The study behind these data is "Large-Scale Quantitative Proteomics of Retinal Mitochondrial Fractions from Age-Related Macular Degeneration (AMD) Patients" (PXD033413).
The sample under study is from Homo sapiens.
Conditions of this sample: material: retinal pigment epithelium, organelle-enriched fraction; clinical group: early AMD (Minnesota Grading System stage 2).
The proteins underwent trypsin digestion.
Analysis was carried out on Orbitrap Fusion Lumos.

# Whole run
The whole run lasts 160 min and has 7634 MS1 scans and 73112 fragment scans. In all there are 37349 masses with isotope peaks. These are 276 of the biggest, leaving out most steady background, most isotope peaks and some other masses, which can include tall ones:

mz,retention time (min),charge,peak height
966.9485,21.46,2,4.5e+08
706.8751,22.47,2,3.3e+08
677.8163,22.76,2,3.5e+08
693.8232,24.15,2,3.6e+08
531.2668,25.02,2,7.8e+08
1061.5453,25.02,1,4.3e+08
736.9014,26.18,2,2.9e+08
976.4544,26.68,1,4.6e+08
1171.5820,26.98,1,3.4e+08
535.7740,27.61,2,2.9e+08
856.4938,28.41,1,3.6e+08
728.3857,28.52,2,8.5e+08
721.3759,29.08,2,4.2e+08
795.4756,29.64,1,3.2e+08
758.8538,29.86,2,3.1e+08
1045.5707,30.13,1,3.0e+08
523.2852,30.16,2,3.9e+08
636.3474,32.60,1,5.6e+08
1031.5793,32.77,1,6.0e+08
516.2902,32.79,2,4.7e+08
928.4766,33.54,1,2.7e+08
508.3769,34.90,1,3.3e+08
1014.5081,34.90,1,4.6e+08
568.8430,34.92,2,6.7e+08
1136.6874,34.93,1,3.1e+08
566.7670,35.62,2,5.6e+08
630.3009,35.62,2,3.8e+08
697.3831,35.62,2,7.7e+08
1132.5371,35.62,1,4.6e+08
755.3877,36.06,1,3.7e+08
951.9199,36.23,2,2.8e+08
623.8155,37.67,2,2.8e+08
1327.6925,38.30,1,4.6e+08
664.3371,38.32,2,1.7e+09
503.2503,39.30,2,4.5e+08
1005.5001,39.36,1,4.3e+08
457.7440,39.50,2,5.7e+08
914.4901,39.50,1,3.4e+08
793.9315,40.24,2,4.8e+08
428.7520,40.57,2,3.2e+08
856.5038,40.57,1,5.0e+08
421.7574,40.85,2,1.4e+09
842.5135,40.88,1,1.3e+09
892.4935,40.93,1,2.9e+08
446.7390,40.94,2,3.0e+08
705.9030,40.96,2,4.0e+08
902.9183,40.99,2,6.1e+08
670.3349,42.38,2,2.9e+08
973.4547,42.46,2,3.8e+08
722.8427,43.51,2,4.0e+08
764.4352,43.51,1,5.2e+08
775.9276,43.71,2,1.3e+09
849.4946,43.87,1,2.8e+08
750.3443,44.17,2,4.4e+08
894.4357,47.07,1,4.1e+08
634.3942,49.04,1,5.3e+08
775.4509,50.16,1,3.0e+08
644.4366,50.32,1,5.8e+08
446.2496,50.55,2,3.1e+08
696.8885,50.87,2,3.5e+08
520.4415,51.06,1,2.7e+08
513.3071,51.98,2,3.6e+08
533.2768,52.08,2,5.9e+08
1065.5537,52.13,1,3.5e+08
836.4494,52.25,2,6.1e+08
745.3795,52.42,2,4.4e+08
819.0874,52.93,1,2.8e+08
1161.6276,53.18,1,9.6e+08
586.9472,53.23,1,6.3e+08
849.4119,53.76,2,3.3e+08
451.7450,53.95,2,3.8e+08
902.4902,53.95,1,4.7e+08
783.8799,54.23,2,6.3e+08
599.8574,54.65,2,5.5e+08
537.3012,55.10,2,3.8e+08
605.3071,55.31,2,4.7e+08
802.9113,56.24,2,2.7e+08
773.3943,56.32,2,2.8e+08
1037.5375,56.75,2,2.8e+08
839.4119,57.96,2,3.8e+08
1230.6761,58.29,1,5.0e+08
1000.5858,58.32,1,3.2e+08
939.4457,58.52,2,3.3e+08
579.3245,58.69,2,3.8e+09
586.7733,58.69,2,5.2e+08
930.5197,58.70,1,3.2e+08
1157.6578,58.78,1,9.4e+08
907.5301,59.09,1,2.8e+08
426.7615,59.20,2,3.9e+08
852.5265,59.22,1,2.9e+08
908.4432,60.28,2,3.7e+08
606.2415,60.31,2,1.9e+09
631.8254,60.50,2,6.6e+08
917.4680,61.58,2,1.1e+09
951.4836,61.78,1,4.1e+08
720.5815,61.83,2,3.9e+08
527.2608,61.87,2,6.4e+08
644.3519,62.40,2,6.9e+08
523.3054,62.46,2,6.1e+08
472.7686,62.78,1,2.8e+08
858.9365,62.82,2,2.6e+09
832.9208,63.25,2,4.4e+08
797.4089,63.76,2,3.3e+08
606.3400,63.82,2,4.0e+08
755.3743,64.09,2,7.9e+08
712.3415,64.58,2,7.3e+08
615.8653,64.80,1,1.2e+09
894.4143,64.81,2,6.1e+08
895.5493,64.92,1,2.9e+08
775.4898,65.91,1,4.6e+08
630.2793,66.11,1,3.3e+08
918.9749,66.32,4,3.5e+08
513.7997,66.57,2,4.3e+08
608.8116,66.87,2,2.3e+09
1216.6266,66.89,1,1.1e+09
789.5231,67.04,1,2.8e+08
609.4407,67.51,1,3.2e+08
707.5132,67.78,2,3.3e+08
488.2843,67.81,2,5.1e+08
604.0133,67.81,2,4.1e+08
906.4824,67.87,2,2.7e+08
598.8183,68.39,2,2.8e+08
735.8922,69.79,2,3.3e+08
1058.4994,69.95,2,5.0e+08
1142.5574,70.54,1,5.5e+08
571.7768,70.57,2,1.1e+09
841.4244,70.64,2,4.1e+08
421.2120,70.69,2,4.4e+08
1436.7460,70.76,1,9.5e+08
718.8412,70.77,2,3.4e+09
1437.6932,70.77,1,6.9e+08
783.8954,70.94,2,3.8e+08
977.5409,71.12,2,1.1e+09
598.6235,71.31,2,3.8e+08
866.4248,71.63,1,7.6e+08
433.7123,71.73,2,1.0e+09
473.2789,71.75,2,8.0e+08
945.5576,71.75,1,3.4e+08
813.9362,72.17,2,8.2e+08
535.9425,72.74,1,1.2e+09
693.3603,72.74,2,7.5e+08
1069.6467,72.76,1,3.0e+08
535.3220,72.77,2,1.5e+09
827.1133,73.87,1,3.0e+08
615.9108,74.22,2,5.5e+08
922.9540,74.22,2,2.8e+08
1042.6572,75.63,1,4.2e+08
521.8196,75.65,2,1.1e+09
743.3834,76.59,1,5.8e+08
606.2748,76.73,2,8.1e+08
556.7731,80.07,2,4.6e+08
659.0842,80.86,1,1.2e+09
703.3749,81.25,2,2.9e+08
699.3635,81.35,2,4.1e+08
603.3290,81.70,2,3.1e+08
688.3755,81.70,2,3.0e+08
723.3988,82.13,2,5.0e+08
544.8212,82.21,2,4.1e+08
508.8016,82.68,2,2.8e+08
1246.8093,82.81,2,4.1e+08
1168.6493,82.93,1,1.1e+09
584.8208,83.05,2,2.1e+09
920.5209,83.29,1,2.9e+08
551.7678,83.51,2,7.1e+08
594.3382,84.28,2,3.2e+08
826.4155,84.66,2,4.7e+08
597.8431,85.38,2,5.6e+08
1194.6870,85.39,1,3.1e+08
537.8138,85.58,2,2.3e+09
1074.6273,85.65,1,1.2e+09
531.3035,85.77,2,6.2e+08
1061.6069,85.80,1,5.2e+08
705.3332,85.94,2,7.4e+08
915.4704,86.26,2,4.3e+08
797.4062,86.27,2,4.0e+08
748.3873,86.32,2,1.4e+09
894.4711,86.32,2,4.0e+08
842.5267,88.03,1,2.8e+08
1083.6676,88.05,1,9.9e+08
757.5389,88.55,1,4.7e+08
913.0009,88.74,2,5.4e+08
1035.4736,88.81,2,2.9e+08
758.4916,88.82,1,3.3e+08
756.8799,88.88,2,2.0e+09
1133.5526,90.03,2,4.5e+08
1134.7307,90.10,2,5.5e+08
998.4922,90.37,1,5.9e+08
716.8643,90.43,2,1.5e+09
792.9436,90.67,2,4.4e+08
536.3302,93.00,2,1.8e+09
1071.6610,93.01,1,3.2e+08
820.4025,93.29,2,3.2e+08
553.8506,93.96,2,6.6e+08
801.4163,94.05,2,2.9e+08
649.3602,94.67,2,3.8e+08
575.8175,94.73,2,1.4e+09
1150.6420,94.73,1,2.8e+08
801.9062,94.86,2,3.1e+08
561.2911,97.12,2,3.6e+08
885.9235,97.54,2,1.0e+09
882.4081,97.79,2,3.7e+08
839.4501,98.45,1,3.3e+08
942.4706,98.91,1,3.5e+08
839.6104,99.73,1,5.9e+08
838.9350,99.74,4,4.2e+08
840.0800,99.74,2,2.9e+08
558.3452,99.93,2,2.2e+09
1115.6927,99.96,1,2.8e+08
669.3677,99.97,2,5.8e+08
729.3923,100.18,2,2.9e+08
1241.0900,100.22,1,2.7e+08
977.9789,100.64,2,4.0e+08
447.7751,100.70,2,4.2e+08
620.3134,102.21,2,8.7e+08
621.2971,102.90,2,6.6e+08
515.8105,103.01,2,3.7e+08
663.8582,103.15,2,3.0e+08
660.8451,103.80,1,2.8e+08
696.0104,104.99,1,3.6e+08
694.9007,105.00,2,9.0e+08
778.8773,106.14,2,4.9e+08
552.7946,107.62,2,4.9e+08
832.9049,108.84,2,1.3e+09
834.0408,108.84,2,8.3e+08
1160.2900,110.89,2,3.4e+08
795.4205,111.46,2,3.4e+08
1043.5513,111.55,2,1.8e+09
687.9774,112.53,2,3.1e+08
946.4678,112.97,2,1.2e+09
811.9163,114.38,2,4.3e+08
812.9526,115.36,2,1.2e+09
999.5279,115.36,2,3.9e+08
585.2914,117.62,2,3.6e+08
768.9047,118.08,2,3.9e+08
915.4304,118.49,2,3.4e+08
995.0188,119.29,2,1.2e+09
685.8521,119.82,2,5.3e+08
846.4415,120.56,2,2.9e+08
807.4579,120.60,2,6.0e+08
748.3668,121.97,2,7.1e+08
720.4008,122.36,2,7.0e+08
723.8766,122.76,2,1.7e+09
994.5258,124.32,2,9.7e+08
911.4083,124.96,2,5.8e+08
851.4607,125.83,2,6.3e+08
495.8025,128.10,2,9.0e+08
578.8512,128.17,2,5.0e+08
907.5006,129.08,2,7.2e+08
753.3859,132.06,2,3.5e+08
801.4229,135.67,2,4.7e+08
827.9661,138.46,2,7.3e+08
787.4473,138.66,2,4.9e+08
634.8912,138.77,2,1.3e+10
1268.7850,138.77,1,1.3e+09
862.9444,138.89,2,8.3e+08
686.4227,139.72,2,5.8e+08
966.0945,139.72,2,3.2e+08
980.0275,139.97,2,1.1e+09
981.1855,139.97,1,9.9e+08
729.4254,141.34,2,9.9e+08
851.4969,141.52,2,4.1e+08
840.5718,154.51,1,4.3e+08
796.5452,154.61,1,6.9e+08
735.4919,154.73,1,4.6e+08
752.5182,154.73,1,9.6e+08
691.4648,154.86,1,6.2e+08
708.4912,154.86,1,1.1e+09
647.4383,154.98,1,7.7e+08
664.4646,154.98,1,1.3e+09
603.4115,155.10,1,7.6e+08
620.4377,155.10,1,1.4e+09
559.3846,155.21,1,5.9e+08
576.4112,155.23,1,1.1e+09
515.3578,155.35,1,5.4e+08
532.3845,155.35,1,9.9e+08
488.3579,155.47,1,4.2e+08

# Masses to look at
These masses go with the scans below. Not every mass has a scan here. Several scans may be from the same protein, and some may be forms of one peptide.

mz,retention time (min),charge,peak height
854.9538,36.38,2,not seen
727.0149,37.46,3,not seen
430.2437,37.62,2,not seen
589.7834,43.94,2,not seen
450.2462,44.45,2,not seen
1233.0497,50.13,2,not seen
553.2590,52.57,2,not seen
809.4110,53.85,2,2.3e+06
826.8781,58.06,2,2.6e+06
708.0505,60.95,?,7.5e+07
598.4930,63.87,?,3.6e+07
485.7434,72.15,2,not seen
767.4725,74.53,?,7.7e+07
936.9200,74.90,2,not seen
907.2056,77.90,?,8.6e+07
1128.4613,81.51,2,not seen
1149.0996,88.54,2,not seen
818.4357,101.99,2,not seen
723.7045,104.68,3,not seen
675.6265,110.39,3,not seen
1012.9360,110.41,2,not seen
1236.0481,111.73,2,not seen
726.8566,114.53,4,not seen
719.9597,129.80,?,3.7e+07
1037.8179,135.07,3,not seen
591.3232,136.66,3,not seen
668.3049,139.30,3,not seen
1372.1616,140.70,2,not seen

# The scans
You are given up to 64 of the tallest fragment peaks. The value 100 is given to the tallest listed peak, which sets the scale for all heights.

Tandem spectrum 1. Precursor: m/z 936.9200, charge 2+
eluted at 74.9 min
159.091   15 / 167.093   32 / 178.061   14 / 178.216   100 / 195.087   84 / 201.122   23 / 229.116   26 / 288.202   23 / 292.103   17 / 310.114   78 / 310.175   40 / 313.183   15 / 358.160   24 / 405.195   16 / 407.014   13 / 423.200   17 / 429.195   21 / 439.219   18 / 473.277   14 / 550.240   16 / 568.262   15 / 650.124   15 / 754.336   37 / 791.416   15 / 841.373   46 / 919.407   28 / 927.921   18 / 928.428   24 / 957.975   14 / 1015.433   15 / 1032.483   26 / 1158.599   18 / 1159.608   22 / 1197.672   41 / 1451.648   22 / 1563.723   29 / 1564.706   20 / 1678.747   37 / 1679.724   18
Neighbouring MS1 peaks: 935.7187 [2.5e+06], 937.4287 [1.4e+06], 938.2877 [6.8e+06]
Ion assignments: y2 at 310.175; y3 at 439.219; y4 at 568.262; y5 at 754.336; y6 at 841.373; y13 at 1563.723; y14 at 1678.747; b2 at 195.087; b3 at 310.114; b4 at 423.200; b10 at 1032.483; y4-18 at 550.240; b3-18 at 292.103; b10-17 at 1015.433; a2 at 167.093; p-18^2 at 927.921; internal DL-28 at 201.122; internal DL at 229.116; imm. W at 159.091; p-18^2 M+1 at 928.428
Match: GHDLNED(-h2o)GLVSWEEYK (medium, 75%) / GHDLNE(-h2o)DGLVSWEEYK (very low, 15%)
Source protein: Calumenin (CALU, O43852)

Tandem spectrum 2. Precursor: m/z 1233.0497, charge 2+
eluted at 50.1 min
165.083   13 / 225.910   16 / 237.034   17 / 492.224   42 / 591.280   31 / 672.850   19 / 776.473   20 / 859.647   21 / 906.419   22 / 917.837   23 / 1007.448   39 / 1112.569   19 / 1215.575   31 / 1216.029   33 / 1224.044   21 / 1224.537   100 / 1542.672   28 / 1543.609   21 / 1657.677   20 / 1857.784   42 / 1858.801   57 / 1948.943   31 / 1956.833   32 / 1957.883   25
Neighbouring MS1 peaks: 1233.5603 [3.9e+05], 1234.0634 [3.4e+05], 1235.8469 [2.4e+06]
Ion assignments: y8 at 1007.448; y12 at 1542.672; y13 at 1657.677; y15 at 1857.784; y16 at 1956.833; b5-17 at 492.224; b6-17 at 591.280; b9-17 at 906.419; p-18^2 at 1224.044; p-17^2 at 1224.537; y15 M+1 at 1858.801
Match: QAATHVSLDQEYDSESSQQWR (fairly high, 90%)
Source protein: Trafficking protein particle complex subunit 8 (TRAPPC8, Q9Y2L5)

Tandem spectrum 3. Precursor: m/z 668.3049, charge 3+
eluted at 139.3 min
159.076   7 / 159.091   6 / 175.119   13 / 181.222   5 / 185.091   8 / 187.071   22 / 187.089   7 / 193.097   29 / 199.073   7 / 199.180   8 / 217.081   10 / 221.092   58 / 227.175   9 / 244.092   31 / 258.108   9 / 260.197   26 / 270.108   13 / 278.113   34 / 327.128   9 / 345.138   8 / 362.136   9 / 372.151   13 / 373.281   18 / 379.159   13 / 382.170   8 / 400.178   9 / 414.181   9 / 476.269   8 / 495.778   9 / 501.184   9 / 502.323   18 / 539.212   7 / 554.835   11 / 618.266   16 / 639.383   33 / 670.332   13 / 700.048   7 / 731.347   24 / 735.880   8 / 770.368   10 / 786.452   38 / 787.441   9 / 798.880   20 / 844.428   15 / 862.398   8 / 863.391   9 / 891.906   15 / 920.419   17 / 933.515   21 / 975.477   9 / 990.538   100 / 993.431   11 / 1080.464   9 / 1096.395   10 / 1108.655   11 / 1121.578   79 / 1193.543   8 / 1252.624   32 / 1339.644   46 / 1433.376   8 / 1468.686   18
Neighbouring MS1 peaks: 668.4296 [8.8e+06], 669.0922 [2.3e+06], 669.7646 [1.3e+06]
Ion assignments: y2 at 260.197; y3 at 373.281; y4 at 502.323; y5 at 639.383; y6 at 786.452; y7 at 933.515; y8 at 990.538; y8^2 at 495.778; y9 at 1121.578; y10 at 1252.624; y11 at 1339.644; y11^2 at 670.332; y12 at 1468.686; y13^2 at 770.368; y14^2 at 798.880; y15^2 at 863.391; y16^2 at 891.906; y17^2 at 920.419; b2 at 221.092; b3 at 278.113; a2 at 193.097; internal GE-28 at 159.076; internal GE at 187.071; internal ES-18 at 199.073; internal LL-28 at 199.180; internal ES at 217.081; internal LL at 227.175; internal GGE at 244.092; internal EGA at 258.108; internal GAES at 345.138
Match: YGGEGAESMMGFFHELLK (high, 99%)
Source protein: 2-oxoadipate dehydrogenase complex component E1 (DHTKD1, Q96HY7)

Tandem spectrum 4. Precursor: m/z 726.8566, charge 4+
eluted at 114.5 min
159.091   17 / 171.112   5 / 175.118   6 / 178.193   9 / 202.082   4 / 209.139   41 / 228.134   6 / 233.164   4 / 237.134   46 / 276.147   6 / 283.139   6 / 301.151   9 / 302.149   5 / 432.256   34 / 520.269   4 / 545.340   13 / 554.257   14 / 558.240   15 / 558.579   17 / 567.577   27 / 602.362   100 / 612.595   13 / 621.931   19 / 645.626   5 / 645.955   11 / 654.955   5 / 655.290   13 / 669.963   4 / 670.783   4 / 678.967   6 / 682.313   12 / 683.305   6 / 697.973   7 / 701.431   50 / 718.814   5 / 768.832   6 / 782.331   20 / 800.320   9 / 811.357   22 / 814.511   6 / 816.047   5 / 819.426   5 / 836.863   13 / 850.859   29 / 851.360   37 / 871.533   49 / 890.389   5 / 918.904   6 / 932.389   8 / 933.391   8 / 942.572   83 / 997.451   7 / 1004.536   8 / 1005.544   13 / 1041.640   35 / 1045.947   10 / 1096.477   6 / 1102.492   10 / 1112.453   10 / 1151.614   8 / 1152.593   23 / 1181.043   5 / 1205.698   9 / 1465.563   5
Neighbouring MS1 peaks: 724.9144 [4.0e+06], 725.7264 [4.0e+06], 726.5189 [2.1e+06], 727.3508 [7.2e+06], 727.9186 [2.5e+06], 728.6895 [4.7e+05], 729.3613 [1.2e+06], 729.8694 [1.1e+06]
Ion assignments: y1 at 175.118; y4 at 432.256; y5 at 545.340; y6 at 602.362; y7 at 701.431; y8 at 814.511; y9 at 871.533; y10 at 942.572; y11 at 1041.640; b2 at 237.134; b5 at 554.257; b6 at 682.313; b7 at 811.357; b9 at 1112.453; b12^2 at 782.331; b13^2 at 850.859; b13^3 at 567.577; b14^2 at 932.389; b14^3 at 621.931; b15^3 at 654.955; b17^2 at 1045.947; b18^2 at 1102.492; a2 at 209.139; internal VA at 171.112; internal VAG at 228.134; imm. W at 159.091; b13^2 M+1 at 851.360
Match: HVTSEQEWDKYC(cam)HYVAGLVGIGLSR (high, 99%)
Source protein: Squalene synthase (FDFT1, P37268)

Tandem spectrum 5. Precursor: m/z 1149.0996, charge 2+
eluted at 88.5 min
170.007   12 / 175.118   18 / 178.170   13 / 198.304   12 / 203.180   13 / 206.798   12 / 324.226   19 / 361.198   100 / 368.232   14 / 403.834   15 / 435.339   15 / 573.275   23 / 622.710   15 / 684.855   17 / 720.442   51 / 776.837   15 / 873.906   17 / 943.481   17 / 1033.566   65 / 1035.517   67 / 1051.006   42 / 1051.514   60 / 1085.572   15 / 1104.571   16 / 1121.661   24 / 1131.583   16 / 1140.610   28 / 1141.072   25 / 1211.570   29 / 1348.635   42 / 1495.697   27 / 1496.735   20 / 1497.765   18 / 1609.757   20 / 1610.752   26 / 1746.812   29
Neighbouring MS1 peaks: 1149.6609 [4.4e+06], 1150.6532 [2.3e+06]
Ion assignments: y1 at 175.118; y2 at 361.198; y4 at 573.275; y9 at 1211.570; y10 at 1348.635; y11 at 1495.697; y12 at 1609.757; y13 at 1746.812; y13^2 at 873.906; y16^2 at 1035.517; internal PLL at 324.226; y12 M+1 at 1610.752
Match: KVPLLHNFHSFLYQPDWR (high, 99%)
Source protein: Squalene synthase (FDFT1, P37268)

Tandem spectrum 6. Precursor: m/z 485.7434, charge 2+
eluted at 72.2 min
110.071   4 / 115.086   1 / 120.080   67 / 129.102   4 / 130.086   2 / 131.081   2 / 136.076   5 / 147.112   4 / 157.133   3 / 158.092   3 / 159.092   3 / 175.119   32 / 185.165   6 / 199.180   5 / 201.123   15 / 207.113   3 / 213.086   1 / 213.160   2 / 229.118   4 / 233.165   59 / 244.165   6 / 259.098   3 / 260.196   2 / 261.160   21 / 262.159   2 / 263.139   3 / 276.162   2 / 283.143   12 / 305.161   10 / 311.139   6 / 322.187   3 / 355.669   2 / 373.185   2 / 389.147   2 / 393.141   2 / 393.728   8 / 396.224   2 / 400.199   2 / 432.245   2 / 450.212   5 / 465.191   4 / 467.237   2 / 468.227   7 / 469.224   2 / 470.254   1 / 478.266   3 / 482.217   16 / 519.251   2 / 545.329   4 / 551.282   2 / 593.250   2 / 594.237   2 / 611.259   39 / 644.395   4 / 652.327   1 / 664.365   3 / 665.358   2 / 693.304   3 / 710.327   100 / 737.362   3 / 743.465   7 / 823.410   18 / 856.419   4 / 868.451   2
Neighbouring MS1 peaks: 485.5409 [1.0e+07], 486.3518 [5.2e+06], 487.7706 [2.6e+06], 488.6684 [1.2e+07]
Ion assignments: y1 at 175.119; y2 at 322.187; y3 at 482.217; y4 at 611.259; y5 at 710.327; y5^2 at 355.669; y6 at 823.410; b2 at 261.160; y1-17 at 158.092; y2-17 at 305.161; y3-17 at 465.191; y4-18 at 593.250; y4-17 at 594.237; y5-17 at 693.304; a2 at 233.165; internal LV-28 at 185.165; internal VE-28 at 201.123; internal LV at 213.160; internal VE at 229.118; internal VEC(cam) at 389.147; imm. F at 120.080
Match: FLVEC(cam)FR (high, 99%)
Source protein: Guanine nucleotide-binding protein subunit alpha-13 (GNA13, Q14344)

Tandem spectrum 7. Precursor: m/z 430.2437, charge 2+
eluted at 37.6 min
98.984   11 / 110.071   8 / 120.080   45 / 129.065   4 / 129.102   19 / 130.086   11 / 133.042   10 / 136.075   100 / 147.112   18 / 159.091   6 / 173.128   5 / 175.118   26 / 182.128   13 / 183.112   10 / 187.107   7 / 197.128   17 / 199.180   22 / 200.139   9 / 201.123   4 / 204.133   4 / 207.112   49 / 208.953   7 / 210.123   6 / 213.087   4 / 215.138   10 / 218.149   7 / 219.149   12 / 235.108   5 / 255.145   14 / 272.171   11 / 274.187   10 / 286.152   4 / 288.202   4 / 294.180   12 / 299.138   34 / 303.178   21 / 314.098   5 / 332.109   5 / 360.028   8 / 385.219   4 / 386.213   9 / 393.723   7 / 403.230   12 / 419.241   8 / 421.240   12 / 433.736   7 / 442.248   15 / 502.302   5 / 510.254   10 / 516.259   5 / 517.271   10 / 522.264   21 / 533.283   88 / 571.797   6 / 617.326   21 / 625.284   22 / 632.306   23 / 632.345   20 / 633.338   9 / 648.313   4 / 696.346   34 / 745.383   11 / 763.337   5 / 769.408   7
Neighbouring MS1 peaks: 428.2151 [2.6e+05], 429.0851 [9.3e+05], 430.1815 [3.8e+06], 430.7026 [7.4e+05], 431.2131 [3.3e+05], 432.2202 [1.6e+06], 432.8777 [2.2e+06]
Ion assignments: y1 at 175.118; y2 at 288.202; y3 at 419.241; y4 at 533.283; y5 at 632.345; y4-17 at 516.259; b2-18 at 210.123; a2 at 200.139; p-18^2 at 421.240
Match: QVVNMIR (high, 99%)
Source protein: SH3 and multiple ankyrin repeat domains protein 2 (SHANK2, Q9UPX8) (or a close relative)

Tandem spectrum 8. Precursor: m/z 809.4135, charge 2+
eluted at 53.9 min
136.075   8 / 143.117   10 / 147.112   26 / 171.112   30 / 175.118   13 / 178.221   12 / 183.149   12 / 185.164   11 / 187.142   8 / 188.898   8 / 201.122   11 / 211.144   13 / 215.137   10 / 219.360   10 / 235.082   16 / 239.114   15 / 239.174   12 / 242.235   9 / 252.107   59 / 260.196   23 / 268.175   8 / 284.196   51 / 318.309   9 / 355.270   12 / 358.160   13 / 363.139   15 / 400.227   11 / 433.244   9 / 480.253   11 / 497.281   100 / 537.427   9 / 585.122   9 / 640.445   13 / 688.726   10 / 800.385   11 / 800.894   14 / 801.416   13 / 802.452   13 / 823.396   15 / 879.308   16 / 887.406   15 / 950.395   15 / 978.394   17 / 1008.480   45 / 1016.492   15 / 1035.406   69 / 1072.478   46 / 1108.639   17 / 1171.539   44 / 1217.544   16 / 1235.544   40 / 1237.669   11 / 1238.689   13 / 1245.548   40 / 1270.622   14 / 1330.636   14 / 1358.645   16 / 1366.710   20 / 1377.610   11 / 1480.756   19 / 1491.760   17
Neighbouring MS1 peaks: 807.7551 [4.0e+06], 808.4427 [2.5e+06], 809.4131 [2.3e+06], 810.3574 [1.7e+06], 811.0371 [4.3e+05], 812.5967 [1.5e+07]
Ion assignments: y1 at 147.112; y2 at 260.196; y6 at 640.445; y11 at 1108.639; y12 at 1237.669; y13 at 1366.710; y14 at 1480.756; b2 at 252.107; b8 at 879.308; b9 at 978.394; b10 at 1035.406; b12 at 1245.548; b13 at 1358.645; y3-18 at 355.270; b2-17 at 235.082; b3-18 at 363.139; a9 at 950.395; a12 at 1217.544; a13 at 1330.636; p-17^2 at 800.894
Match: HNEETGD(-h2o)NVGPLIIK (medium, 65%) / HNEET(-h2o)GDNVGPLIIK (very low, 20%)
Source protein: CDGSH iron-sulfur domain-containing protein 1 (CISD1, Q9NZ45)

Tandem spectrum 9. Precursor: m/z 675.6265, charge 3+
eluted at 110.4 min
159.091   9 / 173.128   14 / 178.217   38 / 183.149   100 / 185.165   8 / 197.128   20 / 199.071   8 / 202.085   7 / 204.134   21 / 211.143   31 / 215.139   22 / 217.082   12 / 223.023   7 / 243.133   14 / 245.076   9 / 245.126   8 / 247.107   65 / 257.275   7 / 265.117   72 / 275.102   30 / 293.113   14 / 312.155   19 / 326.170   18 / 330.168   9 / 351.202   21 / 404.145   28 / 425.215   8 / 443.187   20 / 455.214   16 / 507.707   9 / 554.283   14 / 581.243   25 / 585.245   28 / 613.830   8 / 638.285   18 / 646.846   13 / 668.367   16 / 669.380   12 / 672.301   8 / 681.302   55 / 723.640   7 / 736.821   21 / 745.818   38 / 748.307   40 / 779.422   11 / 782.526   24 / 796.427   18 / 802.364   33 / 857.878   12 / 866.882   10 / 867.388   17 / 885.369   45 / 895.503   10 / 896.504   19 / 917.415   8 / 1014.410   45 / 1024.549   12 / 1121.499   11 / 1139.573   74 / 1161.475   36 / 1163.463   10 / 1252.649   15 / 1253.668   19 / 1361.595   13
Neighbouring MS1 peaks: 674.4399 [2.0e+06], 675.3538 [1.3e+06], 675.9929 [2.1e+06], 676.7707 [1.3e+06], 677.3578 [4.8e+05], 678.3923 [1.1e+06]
Ion assignments: y3 at 425.215; y4 at 585.245; y5 at 748.307; y6 at 885.369; y6^2 at 443.187; y7 at 1014.410; y7^2 at 507.707; y8 at 1161.475; y8^2 at 581.243; y10 at 1361.595; y10^2 at 681.302; y11^2 at 745.818; y12^2 at 802.364; y13^2 at 866.882; b2 at 293.113; y2-17 at 245.126; y10-18^2 at 672.301; y11-18^2 at 736.821; y13-18^2 at 857.878; b2-18 at 275.102; b3-18 at 404.145; a2 at 265.117; internal ES-18 at 199.071; internal EL-28 at 215.139; internal ES at 217.082; internal EL at 243.133; internal LES-18 at 312.155; internal LES at 330.168; y13^2 M+1 at 867.388
Match: EYELESLFEHYC(cam)YSR (high, 99%)
Source protein: Xaa-Pro dipeptidase (PEPD, P12955)

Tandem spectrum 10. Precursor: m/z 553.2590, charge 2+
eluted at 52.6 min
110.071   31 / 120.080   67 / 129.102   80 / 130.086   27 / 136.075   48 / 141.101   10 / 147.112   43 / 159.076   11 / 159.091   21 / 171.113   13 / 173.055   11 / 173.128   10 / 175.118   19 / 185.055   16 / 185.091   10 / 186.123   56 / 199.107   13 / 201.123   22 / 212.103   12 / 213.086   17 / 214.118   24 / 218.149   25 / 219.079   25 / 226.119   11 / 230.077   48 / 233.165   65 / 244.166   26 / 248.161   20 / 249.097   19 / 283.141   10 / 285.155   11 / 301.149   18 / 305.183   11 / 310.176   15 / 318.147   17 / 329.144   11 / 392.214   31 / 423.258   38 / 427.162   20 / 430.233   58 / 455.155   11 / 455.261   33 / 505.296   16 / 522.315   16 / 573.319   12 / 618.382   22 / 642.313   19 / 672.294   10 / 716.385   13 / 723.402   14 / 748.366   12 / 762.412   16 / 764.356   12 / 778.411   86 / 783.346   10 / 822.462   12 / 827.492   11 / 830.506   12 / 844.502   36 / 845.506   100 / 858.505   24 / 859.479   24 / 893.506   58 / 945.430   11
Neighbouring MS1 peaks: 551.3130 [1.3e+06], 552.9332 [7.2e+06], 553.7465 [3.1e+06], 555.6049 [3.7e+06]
Ion assignments: y1 at 175.118; y5 at 573.319
Match: ANSMEGLMPR (low, 60%)
Source protein: Adenylate cyclase type 6 (ADCY6, O43306), if the peptide is right

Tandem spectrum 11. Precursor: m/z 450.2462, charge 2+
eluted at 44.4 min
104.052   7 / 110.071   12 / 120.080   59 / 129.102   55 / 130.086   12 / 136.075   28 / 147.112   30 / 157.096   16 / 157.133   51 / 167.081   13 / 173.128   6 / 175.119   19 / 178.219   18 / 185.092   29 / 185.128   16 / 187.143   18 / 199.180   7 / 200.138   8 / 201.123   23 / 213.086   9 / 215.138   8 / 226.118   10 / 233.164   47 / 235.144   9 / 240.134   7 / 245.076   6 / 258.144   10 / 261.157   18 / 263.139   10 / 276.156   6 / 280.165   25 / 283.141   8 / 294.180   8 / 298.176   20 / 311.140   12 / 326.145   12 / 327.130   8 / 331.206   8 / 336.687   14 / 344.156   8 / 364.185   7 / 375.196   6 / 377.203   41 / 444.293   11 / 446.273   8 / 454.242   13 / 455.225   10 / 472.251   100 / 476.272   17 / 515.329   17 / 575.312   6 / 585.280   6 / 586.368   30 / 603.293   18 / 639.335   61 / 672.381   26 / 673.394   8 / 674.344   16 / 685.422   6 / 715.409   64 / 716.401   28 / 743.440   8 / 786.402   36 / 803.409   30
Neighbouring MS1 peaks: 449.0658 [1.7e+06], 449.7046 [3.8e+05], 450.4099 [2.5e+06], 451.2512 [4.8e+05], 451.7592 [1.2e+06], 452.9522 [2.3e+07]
Ion assignments: y1 at 147.112; y2 at 276.156; y3 at 377.203; y4 at 476.272; y5 at 639.335; y6 at 786.402; b2 at 261.157; y1-18 at 129.102; y1-17 at 130.086; y2-18 at 258.144; a2 at 233.164; internal YVT at 364.185; imm. F at 120.080; imm. Y at 136.075
Match: IFYVTEK (high, 99%)
Source protein: Cytoplasmic phosphatidylinositol transfer protein 1 (PITPNC1, Q9UKF7)

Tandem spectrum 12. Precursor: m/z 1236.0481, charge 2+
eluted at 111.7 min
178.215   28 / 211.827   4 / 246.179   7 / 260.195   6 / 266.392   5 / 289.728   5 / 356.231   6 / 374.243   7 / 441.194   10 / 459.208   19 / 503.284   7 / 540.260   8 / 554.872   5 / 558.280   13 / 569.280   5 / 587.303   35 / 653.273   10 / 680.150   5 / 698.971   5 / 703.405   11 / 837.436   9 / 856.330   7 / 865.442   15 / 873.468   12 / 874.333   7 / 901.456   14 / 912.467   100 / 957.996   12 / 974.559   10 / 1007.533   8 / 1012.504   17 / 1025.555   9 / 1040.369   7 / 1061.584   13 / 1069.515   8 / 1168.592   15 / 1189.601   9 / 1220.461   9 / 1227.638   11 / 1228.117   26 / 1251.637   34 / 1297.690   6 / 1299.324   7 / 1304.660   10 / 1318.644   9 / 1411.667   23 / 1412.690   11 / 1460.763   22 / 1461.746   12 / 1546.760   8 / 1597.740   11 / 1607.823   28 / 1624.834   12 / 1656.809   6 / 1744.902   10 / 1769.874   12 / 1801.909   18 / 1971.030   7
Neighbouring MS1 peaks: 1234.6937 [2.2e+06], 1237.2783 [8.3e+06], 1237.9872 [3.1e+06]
Ion assignments: y2 at 260.195; y5 at 587.303; y8 at 912.467; y9 at 1025.555; y11 at 1251.637; y12 at 1411.667; y13 at 1597.740; b9 at 874.333; b11 at 1220.461; y5-18 at 569.280; y9-18 at 1007.533; b9-18 at 856.330; internal VEPD at 441.194; internal PVEPDD at 653.273
Match: LDSEEGDGAWC(cam)PEIPVEPDDLK (fairly high, 90%)
Source protein: Discoidin domain-containing receptor 2 (DDR2, Q16832)

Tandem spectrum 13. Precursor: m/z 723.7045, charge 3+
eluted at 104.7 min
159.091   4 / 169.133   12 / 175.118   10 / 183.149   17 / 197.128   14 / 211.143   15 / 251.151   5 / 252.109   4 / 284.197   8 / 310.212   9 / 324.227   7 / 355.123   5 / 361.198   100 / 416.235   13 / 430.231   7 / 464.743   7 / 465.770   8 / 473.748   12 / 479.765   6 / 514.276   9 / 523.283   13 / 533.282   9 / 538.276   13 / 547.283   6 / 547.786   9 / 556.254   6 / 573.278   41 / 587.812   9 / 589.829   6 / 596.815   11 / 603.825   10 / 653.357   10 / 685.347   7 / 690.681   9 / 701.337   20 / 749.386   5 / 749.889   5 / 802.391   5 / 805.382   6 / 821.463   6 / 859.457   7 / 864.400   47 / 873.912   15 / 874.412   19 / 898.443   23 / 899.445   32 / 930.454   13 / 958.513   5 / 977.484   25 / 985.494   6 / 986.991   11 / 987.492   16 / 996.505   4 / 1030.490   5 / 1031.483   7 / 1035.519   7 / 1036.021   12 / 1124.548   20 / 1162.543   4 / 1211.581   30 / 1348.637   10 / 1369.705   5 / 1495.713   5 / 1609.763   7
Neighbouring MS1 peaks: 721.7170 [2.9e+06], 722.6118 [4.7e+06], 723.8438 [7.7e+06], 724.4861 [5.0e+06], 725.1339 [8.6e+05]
Compared with scan 5, this peptide measures about 128.09 Da lighter. Shared peaks include that scan's y2, y4, y9, y10, y11, y12, y13^2 and y16^2.
Ion assignments: y1 at 175.118; y2 at 361.198; y4 at 573.278; y5 at 701.337; y6 at 864.400; y7 at 977.484; y8 at 1124.548; y9 at 1211.581; y10 at 1348.637; y11 at 1495.713; y12 at 1609.763; y12^2 at 805.382; y13^2 at 873.912; y14^2 at 930.454; y15^2 at 986.991; y16^2 at 1035.519; y16^3 at 690.681; b2 at 197.128; b3 at 310.212; b7 at 821.463; b8 at 958.513; b8^2 at 479.765; b9^2 at 523.283; b10^2 at 596.815; b11^2 at 653.357; y4-17 at 556.254; b9-18^2 at 514.276; b10-18^2 at 587.812; a2 at 169.133; internal PL-28 at 183.149; internal PL at 211.143; internal LH at 251.151; internal HN at 252.109; internal PLL at 324.227; imm. W at 159.091; y13^2 M+1 at 874.412; y15^2 M+1 at 987.492; y16^2 M+1 at 1036.021
Match: VPLLHNFHSFLYQPDWR (high, 99%)
Source protein: Squalene synthase (FDFT1, P37268)

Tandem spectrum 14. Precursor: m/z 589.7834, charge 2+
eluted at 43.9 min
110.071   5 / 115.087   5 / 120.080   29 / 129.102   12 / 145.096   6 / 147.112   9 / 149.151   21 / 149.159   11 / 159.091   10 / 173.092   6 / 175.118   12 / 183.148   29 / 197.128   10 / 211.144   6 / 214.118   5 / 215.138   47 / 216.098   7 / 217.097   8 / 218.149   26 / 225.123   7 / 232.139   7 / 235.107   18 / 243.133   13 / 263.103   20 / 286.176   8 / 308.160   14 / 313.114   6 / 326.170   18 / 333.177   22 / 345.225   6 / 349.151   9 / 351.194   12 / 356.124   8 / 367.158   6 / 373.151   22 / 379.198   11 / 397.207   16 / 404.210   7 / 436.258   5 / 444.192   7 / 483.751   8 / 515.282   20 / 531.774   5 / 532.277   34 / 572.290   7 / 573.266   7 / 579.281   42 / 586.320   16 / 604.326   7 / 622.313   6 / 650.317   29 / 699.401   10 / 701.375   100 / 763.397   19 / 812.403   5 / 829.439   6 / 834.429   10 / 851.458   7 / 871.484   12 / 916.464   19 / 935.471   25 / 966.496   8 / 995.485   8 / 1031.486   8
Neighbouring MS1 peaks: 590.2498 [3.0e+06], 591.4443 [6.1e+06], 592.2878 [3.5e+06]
Ion assignments: y1 at 175.118; y2 at 232.139; y3 at 345.225; y5 at 604.326; y6 at 701.375; y6^2 at 351.194; y7 at 829.439; y8 at 916.464; y9 at 1031.486; b2 at 263.103; y7-17 at 812.403; a2 at 235.107; imm. F at 120.080
Match: FDSQPC(cam)VLGR (high, 99%)
Source protein: Butyrophilin subfamily 2 member A1 (BTN2A1, Q7KYR7)

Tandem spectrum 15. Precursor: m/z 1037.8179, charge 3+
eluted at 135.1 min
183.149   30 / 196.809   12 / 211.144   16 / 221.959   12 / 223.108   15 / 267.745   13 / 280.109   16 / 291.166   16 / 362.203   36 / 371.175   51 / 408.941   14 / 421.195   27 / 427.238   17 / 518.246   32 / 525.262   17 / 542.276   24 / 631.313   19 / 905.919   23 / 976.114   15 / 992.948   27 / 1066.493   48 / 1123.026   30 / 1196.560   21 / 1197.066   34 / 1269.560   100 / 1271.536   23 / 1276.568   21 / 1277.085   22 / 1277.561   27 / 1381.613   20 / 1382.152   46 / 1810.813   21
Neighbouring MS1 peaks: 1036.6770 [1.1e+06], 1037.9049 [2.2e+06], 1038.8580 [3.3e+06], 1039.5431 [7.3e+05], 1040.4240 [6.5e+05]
Ion assignments: y3 at 291.166; y4 at 362.203; y5 at 525.262; y11 at 1269.560; y16 at 1810.813; y16^2 at 905.919; y18^2 at 992.948; y19^2 at 1066.493; y20^2 at 1123.026; y21^2 at 1196.560; y22^2 at 1276.568; internal PL-28 at 183.149; internal PL at 211.144; internal PLC(cam) at 371.175; internal PLC(cam)F at 518.246; internal PVGC(cam)K at 542.276; y21^2 M+1 at 1197.066
Match: VSYPLC(cam)FIFSSPVGC(cam)KPEQQMMYAGSK (fairly high, 90%)
Source protein: Glia maturation factor beta (GMFB, P60983) (or a close relative)

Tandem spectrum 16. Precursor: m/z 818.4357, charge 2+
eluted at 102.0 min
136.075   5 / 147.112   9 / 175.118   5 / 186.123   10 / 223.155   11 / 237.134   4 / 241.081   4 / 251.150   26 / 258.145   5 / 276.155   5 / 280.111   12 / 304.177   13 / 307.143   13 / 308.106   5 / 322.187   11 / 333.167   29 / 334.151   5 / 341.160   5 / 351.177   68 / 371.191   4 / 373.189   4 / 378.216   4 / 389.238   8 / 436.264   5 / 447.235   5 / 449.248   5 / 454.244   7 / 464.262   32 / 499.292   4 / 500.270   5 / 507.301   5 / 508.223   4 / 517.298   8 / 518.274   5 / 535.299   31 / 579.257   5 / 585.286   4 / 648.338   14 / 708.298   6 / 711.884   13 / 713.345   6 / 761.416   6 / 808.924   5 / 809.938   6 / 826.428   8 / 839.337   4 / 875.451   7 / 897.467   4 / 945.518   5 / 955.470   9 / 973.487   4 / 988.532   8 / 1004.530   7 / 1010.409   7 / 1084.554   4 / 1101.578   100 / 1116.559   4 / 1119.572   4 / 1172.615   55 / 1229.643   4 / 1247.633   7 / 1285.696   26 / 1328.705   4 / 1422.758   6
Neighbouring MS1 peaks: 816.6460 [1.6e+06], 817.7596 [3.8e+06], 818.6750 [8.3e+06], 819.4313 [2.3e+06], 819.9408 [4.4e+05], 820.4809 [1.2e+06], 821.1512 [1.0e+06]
Ion assignments: y1 at 147.112; y2 at 276.155; y3 at 389.238; y4 at 517.298; y5 at 648.338; y6 at 761.416; y8 at 1004.530; y9 at 1101.578; y10 at 1172.615; y11 at 1285.696; y12 at 1422.758; y12^2 at 711.884; b3 at 351.177; b4 at 464.262; b5 at 535.299; b8 at 875.451; b9 at 988.532; b10 at 1119.572; b11 at 1247.633; y2-18 at 258.145; y4-18 at 499.292; y4-17 at 500.270; y9-17 at 1084.554; b3-18 at 333.167; b3-17 at 334.151; b4-17 at 447.235; b5-17 at 518.274; a2 at 186.123; a4 at 436.264; a5 at 507.301; internal HL-28 at 223.155; internal VH at 237.134; internal HL at 251.150; internal HLA at 322.187; internal PGW at 341.160; internal QLE at 371.191; internal LMQ at 373.189; internal PGWL at 454.244; internal PGWLM at 585.286; internal PGWLMQ at 713.345
Match: NVHLAPGWLMQLEK (high, 99%)
Source protein: Cytoplasmic dynein 1 heavy chain 1 (DYNC1H1, Q14204)

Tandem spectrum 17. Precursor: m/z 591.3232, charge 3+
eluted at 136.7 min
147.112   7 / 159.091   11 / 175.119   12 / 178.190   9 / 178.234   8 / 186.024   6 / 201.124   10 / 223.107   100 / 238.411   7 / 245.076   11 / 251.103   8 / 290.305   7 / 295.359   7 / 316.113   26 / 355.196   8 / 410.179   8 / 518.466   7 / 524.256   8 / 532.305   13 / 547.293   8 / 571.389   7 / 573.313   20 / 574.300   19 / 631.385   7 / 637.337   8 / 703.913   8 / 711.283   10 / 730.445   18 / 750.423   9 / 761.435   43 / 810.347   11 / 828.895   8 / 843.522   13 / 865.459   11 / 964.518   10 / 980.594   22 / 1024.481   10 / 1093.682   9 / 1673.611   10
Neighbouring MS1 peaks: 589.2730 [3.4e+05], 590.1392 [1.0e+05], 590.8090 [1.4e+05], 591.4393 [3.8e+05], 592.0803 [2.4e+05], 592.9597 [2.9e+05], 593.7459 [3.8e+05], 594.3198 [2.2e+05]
Ion assignments: y1 at 147.112; y6 at 532.305; y7 at 631.385; y8 at 730.445; y9 at 843.522; y10 at 980.594; y11 at 1093.682; y14^2 at 703.913; y15^2 at 761.435; b2 at 251.103; a2 at 223.107; internal DE at 245.076; internal DEA at 316.113
Match: SYDEAILHLVVAGLGSK (high, 99%)
Source protein: Butyrophilin subfamily 2 member A1 (BTN2A1, Q7KYR7)

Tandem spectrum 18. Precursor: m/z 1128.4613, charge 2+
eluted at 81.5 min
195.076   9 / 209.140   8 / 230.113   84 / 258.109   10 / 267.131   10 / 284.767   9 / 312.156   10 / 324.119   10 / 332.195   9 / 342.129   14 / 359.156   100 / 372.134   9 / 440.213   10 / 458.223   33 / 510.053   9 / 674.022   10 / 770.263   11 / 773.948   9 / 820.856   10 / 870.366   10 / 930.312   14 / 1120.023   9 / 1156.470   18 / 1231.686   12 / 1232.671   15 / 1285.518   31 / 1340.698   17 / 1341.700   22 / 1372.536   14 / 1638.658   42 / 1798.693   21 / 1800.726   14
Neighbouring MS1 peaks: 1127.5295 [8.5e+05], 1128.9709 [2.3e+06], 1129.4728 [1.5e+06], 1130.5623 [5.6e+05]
Ion assignments: y2 at 267.131; y14 at 1638.658; y15 at 1798.693; b2 at 230.113; b3 at 359.156; b4 at 458.223; b3-17 at 342.129; b4-18 at 440.213; internal QE at 258.109
Match: TQEVC(cam)PTGC(cam)GC(cam)HC(cam)LLESTF (fairly high, 90%)
Source protein: GATOR2 complex protein WDR59 (WDR59, Q6PJI9)

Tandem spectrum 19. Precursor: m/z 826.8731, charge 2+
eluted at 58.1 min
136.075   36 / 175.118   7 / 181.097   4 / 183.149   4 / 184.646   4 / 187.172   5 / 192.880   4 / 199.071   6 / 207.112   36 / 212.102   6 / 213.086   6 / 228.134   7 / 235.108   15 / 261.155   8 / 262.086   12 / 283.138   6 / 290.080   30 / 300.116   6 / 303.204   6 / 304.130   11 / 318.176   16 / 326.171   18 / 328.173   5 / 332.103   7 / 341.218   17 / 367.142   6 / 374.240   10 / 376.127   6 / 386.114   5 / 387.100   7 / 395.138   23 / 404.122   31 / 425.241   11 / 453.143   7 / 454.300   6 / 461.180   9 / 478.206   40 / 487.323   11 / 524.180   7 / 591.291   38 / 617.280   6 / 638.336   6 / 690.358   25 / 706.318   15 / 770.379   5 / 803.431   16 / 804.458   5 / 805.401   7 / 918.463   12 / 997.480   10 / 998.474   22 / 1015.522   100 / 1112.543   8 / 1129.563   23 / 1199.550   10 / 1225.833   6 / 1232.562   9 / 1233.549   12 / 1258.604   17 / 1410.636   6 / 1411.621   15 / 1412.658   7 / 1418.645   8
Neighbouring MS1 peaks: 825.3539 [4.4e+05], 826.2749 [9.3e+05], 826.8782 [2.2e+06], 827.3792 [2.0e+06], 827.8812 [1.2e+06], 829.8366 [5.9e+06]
Ion assignments: no assignments
Match: no peptide assigned

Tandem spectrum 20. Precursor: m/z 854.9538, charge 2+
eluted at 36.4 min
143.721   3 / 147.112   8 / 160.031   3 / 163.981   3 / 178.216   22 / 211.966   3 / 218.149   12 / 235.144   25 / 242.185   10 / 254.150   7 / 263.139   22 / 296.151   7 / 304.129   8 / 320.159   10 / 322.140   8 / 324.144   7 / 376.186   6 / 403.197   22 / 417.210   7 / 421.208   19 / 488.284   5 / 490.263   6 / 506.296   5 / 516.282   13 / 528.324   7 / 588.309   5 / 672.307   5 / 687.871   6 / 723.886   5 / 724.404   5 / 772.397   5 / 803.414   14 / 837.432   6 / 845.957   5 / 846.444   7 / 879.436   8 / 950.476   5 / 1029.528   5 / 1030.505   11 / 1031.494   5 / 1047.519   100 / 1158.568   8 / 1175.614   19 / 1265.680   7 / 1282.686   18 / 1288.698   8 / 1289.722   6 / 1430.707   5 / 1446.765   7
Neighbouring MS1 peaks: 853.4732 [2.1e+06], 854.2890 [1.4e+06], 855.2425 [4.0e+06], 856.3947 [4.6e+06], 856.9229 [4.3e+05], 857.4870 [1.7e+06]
Ion assignments: y1 at 147.112; y2 at 218.149; y5 at 490.263; y8 at 879.436; y9 at 950.476; y10 at 1047.519; y11 at 1175.614; y11^2 at 588.309; y12 at 1288.698; y14 at 1446.765; y14^2 at 723.886; b2 at 263.139; b3 at 320.159; b4 at 421.208; b4-18 at 403.197; b5-18 at 516.282; a2 at 235.144; p-17^2 at 846.444; internal IK at 242.185; internal YGT-18 at 304.129; internal YGT at 322.140; internal PAFNQN at 672.307
Match: VYGTIKPAFNQNSAAK (high, 99%)
Source protein: SH3 and multiple ankyrin repeat domains protein 2 (SHANK2, Q9UPX8)

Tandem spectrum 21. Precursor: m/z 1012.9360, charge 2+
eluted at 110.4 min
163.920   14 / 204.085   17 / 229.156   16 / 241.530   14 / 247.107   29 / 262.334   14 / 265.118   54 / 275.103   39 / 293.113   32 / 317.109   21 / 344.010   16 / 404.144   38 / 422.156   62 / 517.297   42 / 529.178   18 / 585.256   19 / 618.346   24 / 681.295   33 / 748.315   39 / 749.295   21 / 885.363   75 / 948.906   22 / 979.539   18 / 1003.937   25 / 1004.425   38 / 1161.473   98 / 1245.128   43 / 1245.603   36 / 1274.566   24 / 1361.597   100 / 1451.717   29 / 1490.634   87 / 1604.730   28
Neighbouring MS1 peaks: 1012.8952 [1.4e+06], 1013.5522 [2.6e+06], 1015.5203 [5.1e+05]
The same neutral mass as scan 9, at another charge and at about the same time. Shared peaks include scan 9's b2, y4, y5, y6, y8, y10 and y10^2.
Ion assignments: y4 at 585.256; y5 at 748.315; y6 at 885.363; y8 at 1161.473; y9 at 1274.566; y10 at 1361.597; y10^2 at 681.295; y11 at 1490.634; b2 at 293.113; b3 at 422.156; b2-18 at 275.103; b3-18 at 404.144; a2 at 265.118; p-18^2 at 1003.937; p-17^2 at 1004.425
Match: EYELESLFEHYC(cam)YSR (high, 99%)
Source protein: Xaa-Pro dipeptidase (PEPD, P12955)
Likely interfering peptide: SGGDETPSQSSDISHVLETETIFTPSSVK [z=3] - b4 at 317.109; y5 at 517.297; y6 at 618.346; y9 at 979.539

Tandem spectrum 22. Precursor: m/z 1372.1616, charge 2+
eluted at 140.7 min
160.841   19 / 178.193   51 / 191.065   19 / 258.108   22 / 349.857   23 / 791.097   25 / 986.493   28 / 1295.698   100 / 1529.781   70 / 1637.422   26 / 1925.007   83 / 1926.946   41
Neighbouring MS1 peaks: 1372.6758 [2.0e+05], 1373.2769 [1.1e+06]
Ion assignments: y9 at 986.493; y12 at 1295.698; y14 at 1529.781; y18 at 1925.007
Match: SEASEWEPNAISFPLVLDDVNPSAR (low, 60%)
Source protein: Discoidin domain-containing receptor 2 (DDR2, Q16832), if the peptide is right

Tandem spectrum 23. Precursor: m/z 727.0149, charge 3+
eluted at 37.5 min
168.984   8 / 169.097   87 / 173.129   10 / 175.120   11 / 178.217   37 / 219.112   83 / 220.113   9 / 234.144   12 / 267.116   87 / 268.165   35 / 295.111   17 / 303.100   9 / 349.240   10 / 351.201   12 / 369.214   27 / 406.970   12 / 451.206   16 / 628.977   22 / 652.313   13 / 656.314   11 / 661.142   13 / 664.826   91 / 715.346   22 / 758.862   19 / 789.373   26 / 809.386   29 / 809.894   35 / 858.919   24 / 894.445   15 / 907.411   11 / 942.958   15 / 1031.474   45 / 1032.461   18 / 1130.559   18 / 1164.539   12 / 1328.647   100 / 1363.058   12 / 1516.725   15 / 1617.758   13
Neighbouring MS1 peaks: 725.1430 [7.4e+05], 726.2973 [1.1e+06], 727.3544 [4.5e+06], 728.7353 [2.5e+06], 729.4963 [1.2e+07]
Ion assignments: y2 at 234.144; y6 at 652.313; y7 at 789.373; y9 at 1031.474; y10 at 1130.559; y12 at 1328.647; y12^2 at 664.826; y13^2 at 715.346; y14 at 1516.725; y14^2 at 758.862; y15 at 1617.758; y15^2 at 809.386; y16^2 at 858.919; y17^2 at 894.445; y18^2 at 942.958; y18^3 at 628.977; b2 at 295.111; y12-17^2 at 656.314; a2 at 267.116; internal PA at 169.097; internal PAV at 268.165; internal PAVT at 369.214; y15^2 M+1 at 809.894
Match: YMPAVTSTPTVNQHETSTSK (high, 99%)
Source protein: Pericentriolar material 1 protein (PCM1, Q15154)

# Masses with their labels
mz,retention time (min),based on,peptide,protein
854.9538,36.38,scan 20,VYGTIKPAFNQNSAAK,SHANK2
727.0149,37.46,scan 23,YMPAVTSTPTVNQHETSTSK,PCM1
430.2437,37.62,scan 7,QVVNMIR,SHANK2 (or a close relative)
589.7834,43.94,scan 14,FDSQPC(cam)VLGR,BTN2A1
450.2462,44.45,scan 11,IFYVTEK,PITPNC1
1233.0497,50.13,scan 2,QAATHVSLDQEYDSESSQQWR,TRAPPC8
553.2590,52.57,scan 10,ANSMEGLMPR (uncertain),"ADCY6, if the peptide is right"
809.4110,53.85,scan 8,HNEETGD(-h2o)NVGPLIIK (site uncertain),CISD1
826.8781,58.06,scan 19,no label,-
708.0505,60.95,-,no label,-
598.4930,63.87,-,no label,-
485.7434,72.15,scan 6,FLVEC(cam)FR,GNA13
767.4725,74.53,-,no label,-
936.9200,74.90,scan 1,GHDLNED(-h2o)GLVSWEEYK (site uncertain),CALU
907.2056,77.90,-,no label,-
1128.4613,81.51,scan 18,TQEVC(cam)PTGC(cam)GC(cam)HC(cam)LLESTF,WDR59
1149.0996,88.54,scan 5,KVPLLHNFHSFLYQPDWR,FDFT1
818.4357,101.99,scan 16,NVHLAPGWLMQLEK,DYNC1H1
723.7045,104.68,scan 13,VPLLHNFHSFLYQPDWR,FDFT1
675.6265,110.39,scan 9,EYELESLFEHYC(cam)YSR,PEPD
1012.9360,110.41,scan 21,EYELESLFEHYC(cam)YSR,PEPD
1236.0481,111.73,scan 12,LDSEEGDGAWC(cam)PEIPVEPDDLK,DDR2
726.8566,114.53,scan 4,HVTSEQEWDKYC(cam)HYVAGLVGIGLSR,FDFT1
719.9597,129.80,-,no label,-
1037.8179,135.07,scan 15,VSYPLC(cam)FIFSSPVGC(cam)KPEQQMMYAGSK,GMFB (or a close relative)
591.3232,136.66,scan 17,SYDEAILHLVVAGLGSK,BTN2A1
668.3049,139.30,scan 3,YGGEGAESMMGFFHELLK,DHTKD1
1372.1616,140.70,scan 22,SEASEWEPNAISFPLVLDDVNPSAR (uncertain),"DDR2, if the peptide is right"

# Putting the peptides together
- Scans 4, 5 and 13: 3 peptides of Squalene synthase (FDFT1, P37268). These scans cover residues 93-110 and 161-185 of its 417 residues.
- Scans 7 and 20: 2 peptides of SH3 and multiple ankyrin repeat domains protein 2 (SHANK2, Q9UPX8). These scans cover residues 700-706 and 916-931 of its 1849 residues. 1 of the peptides could also come from a close relative.
- Scans 14 and 17: 2 peptides of Butyrophilin subfamily 2 member A1 (BTN2A1, Q7KYR7). These scans cover residues 132-148 and 369-378 of its 527 residues.